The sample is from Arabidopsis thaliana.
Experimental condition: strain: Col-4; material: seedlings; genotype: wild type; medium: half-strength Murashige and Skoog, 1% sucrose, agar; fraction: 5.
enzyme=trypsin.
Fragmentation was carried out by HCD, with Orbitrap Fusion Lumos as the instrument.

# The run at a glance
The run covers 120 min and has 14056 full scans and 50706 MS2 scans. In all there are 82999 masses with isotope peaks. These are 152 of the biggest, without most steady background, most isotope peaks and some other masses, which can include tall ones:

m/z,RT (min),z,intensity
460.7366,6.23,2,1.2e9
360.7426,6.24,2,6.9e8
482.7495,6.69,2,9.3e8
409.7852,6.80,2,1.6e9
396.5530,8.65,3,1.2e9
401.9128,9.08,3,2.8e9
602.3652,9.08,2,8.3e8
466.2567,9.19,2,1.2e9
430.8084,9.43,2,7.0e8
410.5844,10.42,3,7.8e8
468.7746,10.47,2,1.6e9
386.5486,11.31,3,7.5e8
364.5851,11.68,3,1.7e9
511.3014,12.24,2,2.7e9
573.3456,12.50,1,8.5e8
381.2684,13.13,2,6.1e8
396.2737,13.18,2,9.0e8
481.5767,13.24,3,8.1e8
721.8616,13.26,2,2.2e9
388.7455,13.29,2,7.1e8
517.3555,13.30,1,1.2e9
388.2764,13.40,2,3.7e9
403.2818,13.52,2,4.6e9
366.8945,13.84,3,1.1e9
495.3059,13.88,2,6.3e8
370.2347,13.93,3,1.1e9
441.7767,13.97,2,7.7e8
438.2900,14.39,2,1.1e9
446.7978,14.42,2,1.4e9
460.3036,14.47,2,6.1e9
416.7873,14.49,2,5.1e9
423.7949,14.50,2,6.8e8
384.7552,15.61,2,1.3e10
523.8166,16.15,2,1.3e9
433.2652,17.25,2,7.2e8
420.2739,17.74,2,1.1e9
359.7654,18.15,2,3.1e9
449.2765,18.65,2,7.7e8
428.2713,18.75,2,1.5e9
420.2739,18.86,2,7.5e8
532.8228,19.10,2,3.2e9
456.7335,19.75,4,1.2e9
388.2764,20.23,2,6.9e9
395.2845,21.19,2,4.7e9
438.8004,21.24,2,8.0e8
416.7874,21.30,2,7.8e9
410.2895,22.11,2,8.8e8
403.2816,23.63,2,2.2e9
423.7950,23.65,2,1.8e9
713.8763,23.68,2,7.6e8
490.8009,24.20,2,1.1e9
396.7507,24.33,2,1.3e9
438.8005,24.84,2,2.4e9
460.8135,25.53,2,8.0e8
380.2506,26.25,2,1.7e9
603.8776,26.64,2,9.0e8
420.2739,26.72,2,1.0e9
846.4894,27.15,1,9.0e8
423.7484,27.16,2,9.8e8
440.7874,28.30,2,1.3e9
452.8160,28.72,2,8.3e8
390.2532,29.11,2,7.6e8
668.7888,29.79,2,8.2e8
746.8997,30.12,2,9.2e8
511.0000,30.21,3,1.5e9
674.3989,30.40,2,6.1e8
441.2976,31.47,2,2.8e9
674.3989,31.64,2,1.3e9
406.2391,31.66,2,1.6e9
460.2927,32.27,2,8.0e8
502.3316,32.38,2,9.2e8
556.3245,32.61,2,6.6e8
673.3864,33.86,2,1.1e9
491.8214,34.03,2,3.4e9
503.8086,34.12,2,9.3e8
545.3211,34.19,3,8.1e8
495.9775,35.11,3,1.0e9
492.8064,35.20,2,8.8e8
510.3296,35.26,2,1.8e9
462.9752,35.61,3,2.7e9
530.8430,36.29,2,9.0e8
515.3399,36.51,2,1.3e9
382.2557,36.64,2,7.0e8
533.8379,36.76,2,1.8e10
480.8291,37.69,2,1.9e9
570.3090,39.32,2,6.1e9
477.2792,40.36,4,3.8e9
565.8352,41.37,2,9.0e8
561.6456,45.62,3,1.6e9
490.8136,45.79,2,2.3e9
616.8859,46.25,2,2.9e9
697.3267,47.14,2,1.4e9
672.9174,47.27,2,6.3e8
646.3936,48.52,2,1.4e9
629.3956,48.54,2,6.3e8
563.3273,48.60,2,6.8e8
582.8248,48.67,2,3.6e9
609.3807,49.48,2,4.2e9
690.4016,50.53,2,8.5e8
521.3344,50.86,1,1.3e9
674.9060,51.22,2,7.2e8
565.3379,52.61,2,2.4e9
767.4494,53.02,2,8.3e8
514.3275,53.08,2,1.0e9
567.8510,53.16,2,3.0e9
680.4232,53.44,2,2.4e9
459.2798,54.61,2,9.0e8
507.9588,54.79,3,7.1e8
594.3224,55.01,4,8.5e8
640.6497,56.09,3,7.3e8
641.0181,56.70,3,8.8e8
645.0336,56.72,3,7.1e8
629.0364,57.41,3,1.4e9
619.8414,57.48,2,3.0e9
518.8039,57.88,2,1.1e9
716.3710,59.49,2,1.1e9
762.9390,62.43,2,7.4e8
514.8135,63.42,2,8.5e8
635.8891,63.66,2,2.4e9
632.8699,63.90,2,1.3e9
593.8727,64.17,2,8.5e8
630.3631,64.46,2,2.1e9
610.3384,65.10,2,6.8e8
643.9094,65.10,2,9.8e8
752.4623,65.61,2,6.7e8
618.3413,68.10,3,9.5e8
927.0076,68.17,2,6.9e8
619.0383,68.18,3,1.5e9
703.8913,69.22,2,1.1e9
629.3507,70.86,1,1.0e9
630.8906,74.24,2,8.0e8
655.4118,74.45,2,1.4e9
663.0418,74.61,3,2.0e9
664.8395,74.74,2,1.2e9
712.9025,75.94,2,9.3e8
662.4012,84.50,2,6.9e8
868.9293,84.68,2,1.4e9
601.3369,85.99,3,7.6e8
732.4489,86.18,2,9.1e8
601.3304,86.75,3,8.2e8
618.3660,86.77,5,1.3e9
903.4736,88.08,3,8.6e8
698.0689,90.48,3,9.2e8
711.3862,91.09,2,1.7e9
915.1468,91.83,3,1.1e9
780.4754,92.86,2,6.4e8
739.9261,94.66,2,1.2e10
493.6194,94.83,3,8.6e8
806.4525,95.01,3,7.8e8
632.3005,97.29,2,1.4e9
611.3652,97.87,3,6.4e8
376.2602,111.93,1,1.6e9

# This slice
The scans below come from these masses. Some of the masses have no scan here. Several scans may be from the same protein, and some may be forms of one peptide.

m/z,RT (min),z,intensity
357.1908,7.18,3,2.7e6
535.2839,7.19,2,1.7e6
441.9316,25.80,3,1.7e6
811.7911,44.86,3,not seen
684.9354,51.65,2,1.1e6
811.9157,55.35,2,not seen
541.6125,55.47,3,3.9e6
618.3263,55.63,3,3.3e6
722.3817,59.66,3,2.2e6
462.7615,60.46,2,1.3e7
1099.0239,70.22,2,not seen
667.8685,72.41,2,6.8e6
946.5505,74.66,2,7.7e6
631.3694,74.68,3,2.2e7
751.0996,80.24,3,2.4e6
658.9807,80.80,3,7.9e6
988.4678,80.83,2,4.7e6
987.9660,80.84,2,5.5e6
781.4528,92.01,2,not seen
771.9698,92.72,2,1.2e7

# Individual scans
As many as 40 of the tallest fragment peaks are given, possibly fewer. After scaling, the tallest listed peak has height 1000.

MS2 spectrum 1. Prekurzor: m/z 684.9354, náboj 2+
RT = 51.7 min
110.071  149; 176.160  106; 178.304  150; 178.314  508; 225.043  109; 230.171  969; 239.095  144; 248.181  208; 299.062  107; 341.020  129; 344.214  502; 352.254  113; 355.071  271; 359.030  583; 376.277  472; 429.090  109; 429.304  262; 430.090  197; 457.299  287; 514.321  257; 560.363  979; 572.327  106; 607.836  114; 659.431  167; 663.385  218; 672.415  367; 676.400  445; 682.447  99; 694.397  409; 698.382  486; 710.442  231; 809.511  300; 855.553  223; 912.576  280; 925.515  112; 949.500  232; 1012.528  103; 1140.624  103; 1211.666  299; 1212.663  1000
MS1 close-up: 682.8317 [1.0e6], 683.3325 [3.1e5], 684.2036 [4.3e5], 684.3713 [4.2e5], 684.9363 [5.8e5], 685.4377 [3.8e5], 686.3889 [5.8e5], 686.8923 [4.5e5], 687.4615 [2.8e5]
Ions assigned:
560.363  y3
230.171  intact tag
344.214  b1
376.277  y1
809.511  b6
457.299  b2
912.576  y7
429.304  a2
514.321  b3
710.442  b5
855.553  y6
659.431  y4
682.447  a5
Peptide call: [TMT6plex]-NIGPVVPSK[TMT6plex] [very strong]
From: UDP-glycosyltransferase 74C1 (UGT74C1, Q9SKC1)

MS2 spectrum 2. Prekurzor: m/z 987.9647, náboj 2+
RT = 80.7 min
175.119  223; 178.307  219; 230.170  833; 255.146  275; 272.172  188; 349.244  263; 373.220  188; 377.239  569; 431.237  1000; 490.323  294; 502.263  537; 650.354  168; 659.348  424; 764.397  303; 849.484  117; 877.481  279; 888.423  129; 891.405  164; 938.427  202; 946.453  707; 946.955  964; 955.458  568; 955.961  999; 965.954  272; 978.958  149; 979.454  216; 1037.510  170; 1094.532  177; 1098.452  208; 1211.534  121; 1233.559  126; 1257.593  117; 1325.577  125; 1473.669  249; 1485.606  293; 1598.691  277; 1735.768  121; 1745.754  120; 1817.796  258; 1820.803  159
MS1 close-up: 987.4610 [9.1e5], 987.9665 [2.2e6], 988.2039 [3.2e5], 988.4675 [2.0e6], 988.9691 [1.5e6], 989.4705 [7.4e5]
Ions assigned:
230.170  intact tag
377.239  b1
502.263  y4
764.397  b4
490.323  b2
1485.606  y12
877.481  b5
1598.691  y13
255.146  y2-NH3
349.244  a1
1473.669  b10
175.119  y1
979.454  parent-NH3²⁺
1098.452  y9
938.427  y8
272.172  y2
373.220  y3
1094.532  b7
1037.510  b6
650.354  b3
978.958  parent-H2O²⁺
1325.577  y11
1211.534  y10
1257.593  b8
849.484  a5
Peptide call: [TMT6plex]-FIC[Carbamidomethyl]NLC[Carbamidomethyl]GYTDETPR [very strong]
From: Protein transport protein SEC24 B (SEC24B, Q9M291)

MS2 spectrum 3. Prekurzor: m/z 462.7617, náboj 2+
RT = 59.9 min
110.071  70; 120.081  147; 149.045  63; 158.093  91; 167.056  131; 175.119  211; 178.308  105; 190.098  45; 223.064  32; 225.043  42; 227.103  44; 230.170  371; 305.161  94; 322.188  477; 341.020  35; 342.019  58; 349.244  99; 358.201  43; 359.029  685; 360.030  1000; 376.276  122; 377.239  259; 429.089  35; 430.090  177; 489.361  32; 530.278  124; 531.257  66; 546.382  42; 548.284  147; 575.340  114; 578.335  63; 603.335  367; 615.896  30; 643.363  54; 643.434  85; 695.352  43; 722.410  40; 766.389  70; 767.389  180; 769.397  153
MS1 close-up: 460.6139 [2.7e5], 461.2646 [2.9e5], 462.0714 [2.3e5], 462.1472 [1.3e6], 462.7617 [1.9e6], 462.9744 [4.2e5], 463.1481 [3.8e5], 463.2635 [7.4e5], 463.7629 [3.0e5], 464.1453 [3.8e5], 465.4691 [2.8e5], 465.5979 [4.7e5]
Ions assigned: no assignments
Peptide call: no reliable match

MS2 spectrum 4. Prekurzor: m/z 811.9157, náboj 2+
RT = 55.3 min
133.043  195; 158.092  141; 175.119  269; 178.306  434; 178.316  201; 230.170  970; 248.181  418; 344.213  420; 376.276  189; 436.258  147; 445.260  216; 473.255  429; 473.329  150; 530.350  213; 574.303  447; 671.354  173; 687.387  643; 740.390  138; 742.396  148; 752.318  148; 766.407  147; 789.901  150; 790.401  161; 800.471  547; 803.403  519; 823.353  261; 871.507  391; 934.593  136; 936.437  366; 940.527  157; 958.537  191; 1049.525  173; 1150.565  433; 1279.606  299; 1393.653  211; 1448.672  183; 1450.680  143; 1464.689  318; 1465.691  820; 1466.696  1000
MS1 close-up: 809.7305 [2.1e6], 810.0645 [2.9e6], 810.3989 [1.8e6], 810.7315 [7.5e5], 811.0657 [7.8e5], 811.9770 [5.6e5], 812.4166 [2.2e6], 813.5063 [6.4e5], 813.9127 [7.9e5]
Ions assigned:
230.170  intact tag
687.387  b4
800.471  b5
803.403  parent-NH3²⁺
574.303  b3
1150.565  y10
473.255  b2
344.213  b1
871.507  b6
936.437  y8
1279.606  y11
175.119  y1
823.353  y7
445.260  a2
133.043  immonium C(cam)
958.537  b7
1049.525  y9
940.527  b7-H2O
752.318  y6
158.092  y1-NH3
Peptide call: [TMT6plex]-NETILASC[Carbamidomethyl]C[Carbamidomethyl]LGR [very strong]
From: Histone-binding protein MSI1 (MSI1, O22467)

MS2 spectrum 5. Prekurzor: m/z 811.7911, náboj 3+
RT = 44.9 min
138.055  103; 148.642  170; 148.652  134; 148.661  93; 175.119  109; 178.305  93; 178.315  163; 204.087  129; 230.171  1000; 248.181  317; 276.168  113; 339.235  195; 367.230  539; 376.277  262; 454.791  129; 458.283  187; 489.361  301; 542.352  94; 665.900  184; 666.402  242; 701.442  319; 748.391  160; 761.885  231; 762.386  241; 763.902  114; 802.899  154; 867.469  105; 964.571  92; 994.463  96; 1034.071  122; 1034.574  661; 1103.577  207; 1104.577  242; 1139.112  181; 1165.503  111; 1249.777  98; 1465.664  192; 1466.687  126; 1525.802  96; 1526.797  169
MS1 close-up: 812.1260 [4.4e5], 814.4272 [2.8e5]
Ions assigned:
230.171  intact tag
367.230  b1
701.442  y4
489.361  y2
376.277  y1
1104.577  y8 isotope
666.402  b8²⁺ isotope
1103.577  y8
339.235  a1
665.900  b8²⁺
1526.797  y12 isotope
454.791  b4²⁺
1034.071  y15²⁺
1525.802  y12
542.352  internal PSK[TMT6plex]
Peptide call: [TMT6plex]-HPSK[TMT6plex]PPLDGAC[Carbamidomethyl]NPDLK[TMT6plex] [strong]
From: Histone-binding protein MSI1 (MSI1, O22467)

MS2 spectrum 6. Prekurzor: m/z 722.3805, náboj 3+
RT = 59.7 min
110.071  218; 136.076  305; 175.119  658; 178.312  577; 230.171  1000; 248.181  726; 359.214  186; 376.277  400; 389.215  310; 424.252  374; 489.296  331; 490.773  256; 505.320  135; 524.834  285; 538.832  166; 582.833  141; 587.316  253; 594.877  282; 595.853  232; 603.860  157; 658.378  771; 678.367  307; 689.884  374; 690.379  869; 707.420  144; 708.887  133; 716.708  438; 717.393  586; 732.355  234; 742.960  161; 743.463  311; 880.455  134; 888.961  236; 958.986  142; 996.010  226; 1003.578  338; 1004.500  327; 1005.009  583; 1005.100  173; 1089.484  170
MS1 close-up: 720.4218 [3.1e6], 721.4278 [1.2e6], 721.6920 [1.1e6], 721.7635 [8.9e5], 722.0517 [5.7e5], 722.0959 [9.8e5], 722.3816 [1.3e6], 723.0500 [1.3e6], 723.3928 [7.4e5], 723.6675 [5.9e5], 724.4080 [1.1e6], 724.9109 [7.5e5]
Ions assigned:
230.171  intact tag
175.119  y1
717.393  b8²⁺
716.708  parent-NH3³⁺
489.296  b4²⁺
389.215  y3
888.961  b11²⁺
732.355  y6
595.853  b6²⁺
996.010  b13²⁺
359.214  b1
1089.484  y9
538.832  b5²⁺
880.455  b11-NH3²⁺
708.887  b8-NH3²⁺
Peptide call: [TMT6plex]-EK[TMT6plex]FNVNQDVEDVDR [very strong]
From: NADH dehydrogenase [ubiquinone] 1 beta subcomplex subunit 9 (CIB22, Q945M1)

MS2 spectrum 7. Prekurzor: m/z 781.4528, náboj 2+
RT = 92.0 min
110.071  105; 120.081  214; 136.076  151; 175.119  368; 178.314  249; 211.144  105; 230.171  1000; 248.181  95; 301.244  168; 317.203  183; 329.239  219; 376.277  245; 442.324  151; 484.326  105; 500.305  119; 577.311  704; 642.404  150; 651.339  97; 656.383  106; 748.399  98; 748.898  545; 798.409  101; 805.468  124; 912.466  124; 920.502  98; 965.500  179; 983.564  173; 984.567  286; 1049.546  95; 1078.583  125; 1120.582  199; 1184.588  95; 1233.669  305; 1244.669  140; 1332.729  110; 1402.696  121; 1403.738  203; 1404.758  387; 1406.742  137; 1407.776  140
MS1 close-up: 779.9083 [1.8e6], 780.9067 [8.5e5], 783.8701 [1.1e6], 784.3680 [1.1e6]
Ions assigned:
230.171  intact tag
175.119  y1
1233.669  y10
329.239  b1
1120.582  y9
965.500  b6
301.244  a1
136.076  immonium Y
442.324  b2
642.404  b4
1078.583  b7
805.468  b5
484.326  y4
920.502  y7
1049.546  y8
Peptide call: [TMT6plex]-VLAEYC[Carbamidomethyl]LPLVR [very strong]
From: Similarity to glucose inhibited division protein B (Q9FGA0)

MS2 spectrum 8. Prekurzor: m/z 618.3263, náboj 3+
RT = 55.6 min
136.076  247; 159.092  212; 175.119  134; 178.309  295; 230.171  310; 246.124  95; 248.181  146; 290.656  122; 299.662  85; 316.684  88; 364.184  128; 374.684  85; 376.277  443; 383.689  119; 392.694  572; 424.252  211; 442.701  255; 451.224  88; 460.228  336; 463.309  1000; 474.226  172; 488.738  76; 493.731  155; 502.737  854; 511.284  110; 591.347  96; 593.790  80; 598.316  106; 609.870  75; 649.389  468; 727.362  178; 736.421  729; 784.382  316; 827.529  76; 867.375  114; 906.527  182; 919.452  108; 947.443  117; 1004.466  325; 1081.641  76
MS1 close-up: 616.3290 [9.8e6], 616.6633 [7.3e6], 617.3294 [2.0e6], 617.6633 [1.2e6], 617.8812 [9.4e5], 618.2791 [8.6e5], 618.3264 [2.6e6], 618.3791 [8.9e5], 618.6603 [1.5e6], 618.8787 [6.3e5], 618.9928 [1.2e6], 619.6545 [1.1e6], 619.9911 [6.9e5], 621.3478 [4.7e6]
Ions assigned:
463.309  y2
502.737  b8²⁺
736.421  y4
392.694  b6²⁺
649.389  y3
376.277  y1
1004.466  b8
784.382  b6
230.171  intact tag
136.076  immonium Y
159.092  immonium W
424.252  b2
906.527  y6
727.362  b5
474.226  b7²⁺
493.731  b8-H2O²⁺
364.184  b5²⁺
290.656  b4-H2O²⁺
383.689  b6-H2O²⁺
947.443  b7
511.284  b3
919.452  a7
598.316  b4
316.684  y3-NH3²⁺
299.662  b4²⁺
593.790  b10-H2O²⁺
Peptide call: [TMT6plex]-GHSSEGYGLSWSK[TMT6plex] [very strong]
From: Histone-binding protein MSI1 (MSI1, O22467)

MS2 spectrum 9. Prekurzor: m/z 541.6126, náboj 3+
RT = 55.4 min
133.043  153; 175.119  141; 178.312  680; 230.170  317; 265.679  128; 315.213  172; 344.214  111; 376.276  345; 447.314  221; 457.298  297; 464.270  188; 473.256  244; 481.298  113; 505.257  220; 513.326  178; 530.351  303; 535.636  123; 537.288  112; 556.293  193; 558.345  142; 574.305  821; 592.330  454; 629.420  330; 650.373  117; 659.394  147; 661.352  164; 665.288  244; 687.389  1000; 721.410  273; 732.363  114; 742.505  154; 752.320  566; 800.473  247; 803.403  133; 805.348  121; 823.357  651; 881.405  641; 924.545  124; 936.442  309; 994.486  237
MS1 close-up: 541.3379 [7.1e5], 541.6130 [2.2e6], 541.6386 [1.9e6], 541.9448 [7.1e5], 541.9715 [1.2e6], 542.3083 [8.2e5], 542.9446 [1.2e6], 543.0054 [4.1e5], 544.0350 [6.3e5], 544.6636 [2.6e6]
Same neutral mass as scan 4, in a different charge state and at about the same time. Recurring here: scan 4's b2, b3, b4, b5, y1, y6, y7 and y8.
Ions assigned:
687.389  b4
574.305  b3
823.357  y7
752.320  y6
230.170  intact tag
936.442  y8
800.473  b5
665.288  y5
473.256  b2
505.257  y4
556.293  b3-H2O
133.043  immonium C(cam)
659.394  a4
175.119  y1
805.348  y7-H2O
344.214  b1
Peptide call: [TMT6plex]-NETILASC[Carbamidomethyl]C[Carbamidomethyl]LGR [very strong]
From: Histone-binding protein MSI1 (MSI1, O22467)

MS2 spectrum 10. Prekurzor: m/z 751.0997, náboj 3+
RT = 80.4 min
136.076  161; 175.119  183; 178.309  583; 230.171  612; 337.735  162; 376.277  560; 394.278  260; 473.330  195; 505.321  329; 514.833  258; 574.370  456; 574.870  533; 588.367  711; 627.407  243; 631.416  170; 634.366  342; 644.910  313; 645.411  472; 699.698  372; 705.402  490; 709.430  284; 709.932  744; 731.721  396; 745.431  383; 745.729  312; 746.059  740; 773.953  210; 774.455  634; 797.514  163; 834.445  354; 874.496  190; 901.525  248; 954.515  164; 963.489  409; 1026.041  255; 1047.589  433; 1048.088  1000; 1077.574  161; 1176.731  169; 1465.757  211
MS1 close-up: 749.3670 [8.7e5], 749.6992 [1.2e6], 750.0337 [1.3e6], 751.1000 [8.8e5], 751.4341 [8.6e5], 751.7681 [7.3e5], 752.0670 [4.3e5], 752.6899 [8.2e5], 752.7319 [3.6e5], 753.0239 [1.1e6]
Ions assigned:
588.367  b7²⁺
230.171  intact tag
376.277  y1
705.402  y4
645.411  b8²⁺ isotope
963.489  y6
745.431  parent-NH3³⁺
834.445  y5
634.366  y3
505.321  y2
644.910  b8²⁺
709.430  b9²⁺
394.278  b3²⁺
514.833  b6²⁺
773.953  b10²⁺
337.735  b2²⁺
Peptide call: [TMT6plex]-SK[TMT6plex]LPSGFIEEAEEK[TMT6plex] [very strong]
From: UDP-glycosyltransferase 74C1 (UGT74C1, Q9SKC1)

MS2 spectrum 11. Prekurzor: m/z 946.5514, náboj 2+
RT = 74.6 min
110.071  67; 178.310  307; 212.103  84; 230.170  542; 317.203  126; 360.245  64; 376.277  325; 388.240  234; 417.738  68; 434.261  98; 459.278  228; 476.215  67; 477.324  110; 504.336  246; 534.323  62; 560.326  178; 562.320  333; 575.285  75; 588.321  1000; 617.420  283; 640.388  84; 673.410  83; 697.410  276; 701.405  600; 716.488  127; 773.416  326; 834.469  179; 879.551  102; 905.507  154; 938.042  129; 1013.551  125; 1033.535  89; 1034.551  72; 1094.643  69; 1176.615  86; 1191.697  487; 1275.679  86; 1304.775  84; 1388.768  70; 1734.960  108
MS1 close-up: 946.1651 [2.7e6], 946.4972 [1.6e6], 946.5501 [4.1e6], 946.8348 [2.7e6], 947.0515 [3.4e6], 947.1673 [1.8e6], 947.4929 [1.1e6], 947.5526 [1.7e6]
Ions assigned:
588.321  b4
701.405  b5
230.170  intact tag
1191.697  y8
376.277  y1
617.420  y3
504.336  y2
388.240  b2
459.278  b3
560.326  a4
938.042  parent-NH3²⁺
716.488  y4
317.203  b1
1013.551  b8
879.551  y5
1275.679  b10
1176.615  b9
1304.775  y9
673.410  a5
575.285  internal PSQYV
1388.768  b11
1094.643  y7
476.215  internal PSQY
360.245  a2
Peptide call: [TMT6plex]-SAAELPSQYVLQK[TMT6plex] [very strong]
From: Protein transport protein SEC24 B (SEC24B, Q9M291)
Probable co-eluting peptide: [TMT6plex]-GFQPNPYQTLGGGANTVAHGYTK[TMT6plex]/3 at m/z 946.16, with b2 434.261, y2 477.324, b3 562.320, y3 640.388, y4 697.410, b5 773.416, y5 834.469, y6 905.507, b7 1033.535

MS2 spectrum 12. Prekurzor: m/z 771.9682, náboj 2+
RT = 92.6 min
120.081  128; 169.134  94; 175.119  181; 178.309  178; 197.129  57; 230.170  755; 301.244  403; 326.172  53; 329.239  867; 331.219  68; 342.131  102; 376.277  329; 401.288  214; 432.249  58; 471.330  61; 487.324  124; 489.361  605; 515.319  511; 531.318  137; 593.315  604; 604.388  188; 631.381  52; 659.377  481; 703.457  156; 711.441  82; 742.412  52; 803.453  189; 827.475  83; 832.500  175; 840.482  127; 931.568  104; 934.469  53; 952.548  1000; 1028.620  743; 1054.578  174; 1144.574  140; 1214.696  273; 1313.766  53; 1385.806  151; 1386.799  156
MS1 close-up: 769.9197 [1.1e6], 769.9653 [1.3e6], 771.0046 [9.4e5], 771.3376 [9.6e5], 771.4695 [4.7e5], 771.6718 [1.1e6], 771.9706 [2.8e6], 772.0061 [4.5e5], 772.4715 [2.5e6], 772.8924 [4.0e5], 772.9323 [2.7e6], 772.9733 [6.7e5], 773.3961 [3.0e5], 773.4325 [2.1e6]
Ions assigned:
329.239  b1
230.170  intact tag
1028.620  y7
489.361  y2
515.319  b2
301.244  a1
376.277  y1
1214.696  y8
604.388  y3
832.500  y5
1054.578  b7
703.457  y4
840.482  b5
487.324  a2
931.568  y6
169.134  internal PV-CO
711.441  b4
197.129  internal PV
326.172  internal PVE
Peptide call: [TMT6plex]-VWPVEVDLK[TMT6plex] [very strong]
From: hypothetical protein (At2g36835, A0A178VTC0)

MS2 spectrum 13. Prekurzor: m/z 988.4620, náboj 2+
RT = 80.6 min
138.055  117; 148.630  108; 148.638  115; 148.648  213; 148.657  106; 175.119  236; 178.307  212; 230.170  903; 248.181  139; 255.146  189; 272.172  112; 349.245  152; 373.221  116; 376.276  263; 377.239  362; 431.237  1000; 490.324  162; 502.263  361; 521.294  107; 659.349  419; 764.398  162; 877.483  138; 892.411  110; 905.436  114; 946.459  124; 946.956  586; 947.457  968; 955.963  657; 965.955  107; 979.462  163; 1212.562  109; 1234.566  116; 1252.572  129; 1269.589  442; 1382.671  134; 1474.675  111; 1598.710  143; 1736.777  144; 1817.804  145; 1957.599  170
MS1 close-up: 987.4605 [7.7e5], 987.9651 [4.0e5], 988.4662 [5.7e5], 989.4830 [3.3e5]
Ions assigned:
230.170  intact tag
377.239  b1
502.263  y4
175.119  y1
255.146  y2-NH3
979.462  parent-NH3²⁺
490.324  b2
764.398  b4
349.245  a1
1598.710  y13
877.483  b5
373.221  y3
272.172  y2
Peptide call: [TMT6plex]-FIC[Carbamidomethyl]NLC[Carbamidomethyl]GYTDETPR as its M+1 isotope [strong]
From: Protein transport protein SEC24 B (SEC24B, Q9M291)

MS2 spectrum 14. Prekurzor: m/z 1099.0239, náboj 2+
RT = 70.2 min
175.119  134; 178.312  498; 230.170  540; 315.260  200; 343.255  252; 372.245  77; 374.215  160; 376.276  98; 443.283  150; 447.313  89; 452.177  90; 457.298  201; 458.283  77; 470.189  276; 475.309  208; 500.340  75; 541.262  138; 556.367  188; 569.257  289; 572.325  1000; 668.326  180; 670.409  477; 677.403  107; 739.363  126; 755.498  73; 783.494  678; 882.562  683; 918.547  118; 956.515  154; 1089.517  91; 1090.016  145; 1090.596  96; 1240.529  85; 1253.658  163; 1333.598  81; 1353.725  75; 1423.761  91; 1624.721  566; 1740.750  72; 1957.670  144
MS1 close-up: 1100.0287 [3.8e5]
Ions assigned:
572.325  b3
1624.721  y15
230.170  intact tag
343.255  b1
457.298  b2
315.260  a1
374.215  y3
956.515  y9
1090.016  parent-NH3²⁺
175.119  y1
1089.517  parent-H2O²⁺
1240.529  b9
1333.598  y12
Peptide call: [TMT6plex]-INN[Deamidated]GSFGC[Carbamidomethyl]C[Carbamidomethyl]PGSVLEAQR as its M+1 isotope [moderate]
From: L-cysteine desulfhydrase (LCD, Q9M1R1), if the peptide is right

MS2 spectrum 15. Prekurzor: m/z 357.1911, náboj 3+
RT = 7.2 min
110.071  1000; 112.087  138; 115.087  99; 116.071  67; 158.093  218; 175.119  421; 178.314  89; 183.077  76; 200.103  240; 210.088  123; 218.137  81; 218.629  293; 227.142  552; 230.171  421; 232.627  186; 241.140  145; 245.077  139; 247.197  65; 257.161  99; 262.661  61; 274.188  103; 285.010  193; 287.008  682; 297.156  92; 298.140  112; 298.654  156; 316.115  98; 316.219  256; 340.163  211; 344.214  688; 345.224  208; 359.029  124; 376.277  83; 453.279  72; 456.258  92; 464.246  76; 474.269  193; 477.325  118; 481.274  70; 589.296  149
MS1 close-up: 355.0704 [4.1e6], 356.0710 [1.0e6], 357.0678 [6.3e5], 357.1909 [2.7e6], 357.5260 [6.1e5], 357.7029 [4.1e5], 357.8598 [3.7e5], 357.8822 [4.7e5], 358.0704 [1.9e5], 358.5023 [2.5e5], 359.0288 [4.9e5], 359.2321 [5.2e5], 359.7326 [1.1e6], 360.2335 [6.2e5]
Ions assigned:
110.071  immonium H
344.214  b1
175.119  y1
230.171  intact tag
316.219  a1
158.093  y1-NH3
345.224  y3
474.269  y4
232.627  b2-NH3²⁺
298.654  b3²⁺
589.296  y5
241.140  b2²⁺
245.077  internal DE
112.087  immonium R-NH3
274.188  y2
257.161  y2-NH3
316.115  internal DEA
456.258  y4-H2O
464.246  b2-NH3
453.279  a2
481.274  b2
Peptide call: [TMT6plex]-NHDEAVR [very strong]
From: L-cysteine desulfhydrase (LCD, Q9M1R1)

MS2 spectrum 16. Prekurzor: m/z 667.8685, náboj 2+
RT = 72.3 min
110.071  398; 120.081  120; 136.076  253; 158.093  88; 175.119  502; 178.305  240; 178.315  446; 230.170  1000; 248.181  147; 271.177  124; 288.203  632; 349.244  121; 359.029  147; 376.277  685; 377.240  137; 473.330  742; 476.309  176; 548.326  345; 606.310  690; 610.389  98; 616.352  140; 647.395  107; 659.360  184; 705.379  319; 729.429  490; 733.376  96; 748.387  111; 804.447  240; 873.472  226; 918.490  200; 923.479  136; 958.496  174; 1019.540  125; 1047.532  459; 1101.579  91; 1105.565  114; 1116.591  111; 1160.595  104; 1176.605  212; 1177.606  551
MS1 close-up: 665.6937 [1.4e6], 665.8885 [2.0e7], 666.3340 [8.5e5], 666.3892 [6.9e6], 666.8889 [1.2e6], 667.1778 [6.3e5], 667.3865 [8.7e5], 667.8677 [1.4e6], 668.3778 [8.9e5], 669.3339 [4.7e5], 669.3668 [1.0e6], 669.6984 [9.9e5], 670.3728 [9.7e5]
Ions assigned:
230.170  intact tag
606.310  b3
288.203  y2
175.119  y1
729.429  y6
1047.532  b7
705.379  b4
804.447  b5
918.490  b6
659.360  parent-NH3²⁺
958.496  y8
377.240  b1
1019.540  a7
271.177  y2-NH3
349.244  a1
120.081  immonium F
158.093  y1-NH3
Peptide call: [TMT6plex]-FNDVVNEIR [very strong]
From: Protein transport protein SEC24 B (SEC24B, Q9M291)

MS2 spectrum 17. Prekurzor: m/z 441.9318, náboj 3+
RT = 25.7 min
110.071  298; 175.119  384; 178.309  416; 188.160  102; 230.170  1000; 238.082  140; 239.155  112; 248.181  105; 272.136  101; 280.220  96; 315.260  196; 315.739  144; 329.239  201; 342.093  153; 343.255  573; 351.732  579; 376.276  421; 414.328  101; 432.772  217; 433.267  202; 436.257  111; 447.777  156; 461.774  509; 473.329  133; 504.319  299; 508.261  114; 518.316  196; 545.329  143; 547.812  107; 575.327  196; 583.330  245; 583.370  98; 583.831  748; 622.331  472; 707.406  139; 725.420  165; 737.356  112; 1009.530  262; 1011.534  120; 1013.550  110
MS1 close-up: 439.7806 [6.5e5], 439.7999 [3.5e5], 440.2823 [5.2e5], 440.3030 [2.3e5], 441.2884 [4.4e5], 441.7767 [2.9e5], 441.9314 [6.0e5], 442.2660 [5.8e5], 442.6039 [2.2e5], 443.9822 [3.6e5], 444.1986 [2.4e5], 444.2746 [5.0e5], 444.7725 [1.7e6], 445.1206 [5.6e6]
Ions assigned:
230.170  intact tag
351.732  b2²⁺
461.774  b4²⁺
622.331  y5
175.119  y1
433.267  b3²⁺
518.316  b5²⁺
737.356  y6
436.257  parent-NH3³⁺
272.136  y2-NH3
Peptide call: [TMT6plex]-K[TMT6plex]DYGINR [very strong]
From: Mini-chromosome maintenance complex-binding protein (ETG1, Q501D5)

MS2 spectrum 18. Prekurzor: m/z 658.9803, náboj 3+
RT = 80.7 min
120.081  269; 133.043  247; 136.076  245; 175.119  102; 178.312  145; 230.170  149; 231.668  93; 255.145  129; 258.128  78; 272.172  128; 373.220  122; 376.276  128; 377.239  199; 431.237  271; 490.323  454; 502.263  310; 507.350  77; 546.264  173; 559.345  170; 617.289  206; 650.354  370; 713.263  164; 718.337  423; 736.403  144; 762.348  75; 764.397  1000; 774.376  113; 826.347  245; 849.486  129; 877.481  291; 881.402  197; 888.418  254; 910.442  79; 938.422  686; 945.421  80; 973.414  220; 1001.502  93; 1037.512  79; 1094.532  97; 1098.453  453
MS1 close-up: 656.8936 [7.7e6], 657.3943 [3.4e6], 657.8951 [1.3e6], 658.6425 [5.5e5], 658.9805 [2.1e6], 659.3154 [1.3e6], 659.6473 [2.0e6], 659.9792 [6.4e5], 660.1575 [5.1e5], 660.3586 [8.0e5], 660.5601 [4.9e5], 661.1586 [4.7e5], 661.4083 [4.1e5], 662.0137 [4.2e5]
The same neutral mass as scan 2, in a different charge state and at about the same time. The peaks in common include scan 2's b6, b7, y1, y2, y3, y4, y8 and y9.
Ions assigned:
764.397  b4
938.422  y8
490.323  b2
1098.453  y9
718.337  y6
650.354  b3
502.263  y4
877.481  b5
120.081  immonium F
133.043  immonium C(cam)
136.076  immonium Y
617.289  y5
377.239  b1
881.402  y7
230.170  intact tag
736.403  a4
255.145  y2-NH3
849.486  a5
272.172  y2
373.220  y3
175.119  y1
1094.532  b7
1037.512  b6
Peptide call: [TMT6plex]-FIC[Carbamidomethyl]NLC[Carbamidomethyl]GYTDETPR [very strong]
From: Protein transport protein SEC24 B (SEC24B, Q9M291)

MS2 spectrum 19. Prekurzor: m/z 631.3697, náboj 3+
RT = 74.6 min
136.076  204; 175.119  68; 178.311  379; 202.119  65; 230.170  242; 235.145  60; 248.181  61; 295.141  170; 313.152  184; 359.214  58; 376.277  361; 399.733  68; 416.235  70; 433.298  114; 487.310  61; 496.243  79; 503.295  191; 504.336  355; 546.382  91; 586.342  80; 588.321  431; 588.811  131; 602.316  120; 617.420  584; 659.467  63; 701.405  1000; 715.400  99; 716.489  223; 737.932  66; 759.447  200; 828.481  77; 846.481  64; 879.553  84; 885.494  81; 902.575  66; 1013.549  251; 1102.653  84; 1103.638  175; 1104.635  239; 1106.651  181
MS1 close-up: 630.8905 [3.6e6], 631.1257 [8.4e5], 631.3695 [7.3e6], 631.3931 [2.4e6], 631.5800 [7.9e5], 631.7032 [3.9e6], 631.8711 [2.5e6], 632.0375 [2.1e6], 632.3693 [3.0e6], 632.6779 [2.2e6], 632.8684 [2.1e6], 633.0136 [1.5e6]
The same neutral mass as scan 11, in a different charge state and at about the same time. Shared peaks include that scan's b4, b5, b8, y1, y2, y3, y4 and y5.
Ions assigned:
701.405  b5
617.420  y3
588.321  b4
376.277  y1
504.336  y2
1013.549  b8
230.170  intact tag
716.489  y4
136.076  immonium Y
313.152  internal PSQ
295.141  internal PSQ-H2O
879.553  y5
885.494  b7
487.310  y2-NH3
Peptide call: [TMT6plex]-SAAELPSQYVLQK[TMT6plex] [very strong]
From: Protein transport protein SEC24 B (SEC24B, Q9M291)

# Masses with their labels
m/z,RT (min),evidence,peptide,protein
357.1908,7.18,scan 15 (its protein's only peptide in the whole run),[TMT6plex]-NHDEAVR,LCD (rests on one peptide)
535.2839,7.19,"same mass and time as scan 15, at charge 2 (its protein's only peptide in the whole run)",[TMT6plex]-NHDEAVR,LCD (rests on one peptide)
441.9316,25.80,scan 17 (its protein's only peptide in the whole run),[TMT6plex]-K[TMT6plex]DYGINR,ETG1 (rests on one peptide)
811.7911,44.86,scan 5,[TMT6plex]-HPSK[TMT6plex]PPLDGAC[Carbamidomethyl]NPDLK[TMT6plex],MSI1
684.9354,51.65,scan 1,[TMT6plex]-NIGPVVPSK[TMT6plex],UGT74C1
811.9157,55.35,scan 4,[TMT6plex]-NETILASC[Carbamidomethyl]C[Carbamidomethyl]LGR,MSI1
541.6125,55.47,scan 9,[TMT6plex]-NETILASC[Carbamidomethyl]C[Carbamidomethyl]LGR,MSI1
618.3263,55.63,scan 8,[TMT6plex]-GHSSEGYGLSWSK[TMT6plex],MSI1
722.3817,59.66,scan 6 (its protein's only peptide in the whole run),[TMT6plex]-EK[TMT6plex]FNVNQDVEDVDR,CIB22 (rests on one peptide)
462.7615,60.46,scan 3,no label,-
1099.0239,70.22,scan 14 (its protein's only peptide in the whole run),[TMT6plex]-INN[Deamidated]GSFGC[Carbamidomethyl]C[Carbamidomethyl]PGSVLEAQR as its M+1 isotope (uncertain),"LCD, if the peptide is right (rests on one peptide)"
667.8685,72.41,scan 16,[TMT6plex]-FNDVVNEIR,SEC24B
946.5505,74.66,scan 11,[TMT6plex]-SAAELPSQYVLQK[TMT6plex],SEC24B
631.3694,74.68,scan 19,[TMT6plex]-SAAELPSQYVLQK[TMT6plex],SEC24B
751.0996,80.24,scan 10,[TMT6plex]-SK[TMT6plex]LPSGFIEEAEEK[TMT6plex],UGT74C1
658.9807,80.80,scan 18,[TMT6plex]-FIC[Carbamidomethyl]NLC[Carbamidomethyl]GYTDETPR,SEC24B
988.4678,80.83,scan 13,[TMT6plex]-FIC[Carbamidomethyl]NLC[Carbamidomethyl]GYTDETPR as its M+1 isotope,SEC24B
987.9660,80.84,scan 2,[TMT6plex]-FIC[Carbamidomethyl]NLC[Carbamidomethyl]GYTDETPR,SEC24B
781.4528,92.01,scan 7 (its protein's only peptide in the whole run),[TMT6plex]-VLAEYC[Carbamidomethyl]LPLVR,Similarity to glucose inhibited division protein B (Q9FGA0) (rests on one peptide)
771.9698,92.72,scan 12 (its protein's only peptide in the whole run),[TMT6plex]-VWPVEVDLK[TMT6plex],hypothetical protein (A0A178VTC0) (rests on one peptide)

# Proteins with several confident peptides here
- Scans 1 and 10: 2 peptides of UDP-glycosyltransferase 74C1 (UGT74C1, Q9SKC1). These scans cover residues 229-237 and 314-327 of its 457 residues.
- Scans 2, 11, 13, 16, 18 and 19: 3 peptides of Protein transport protein SEC24 B (SEC24B, Q9M291). These scans cover residues 453-466, 1013-1025 and 1034-1042 of its 1096 residues.
- Scans 4, 5, 8 and 9: 3 peptides of Histone-binding protein MSI1 (MSI1, O22467). These scans cover residues 158-173, 176-188 and 329-340 of its 424 residues.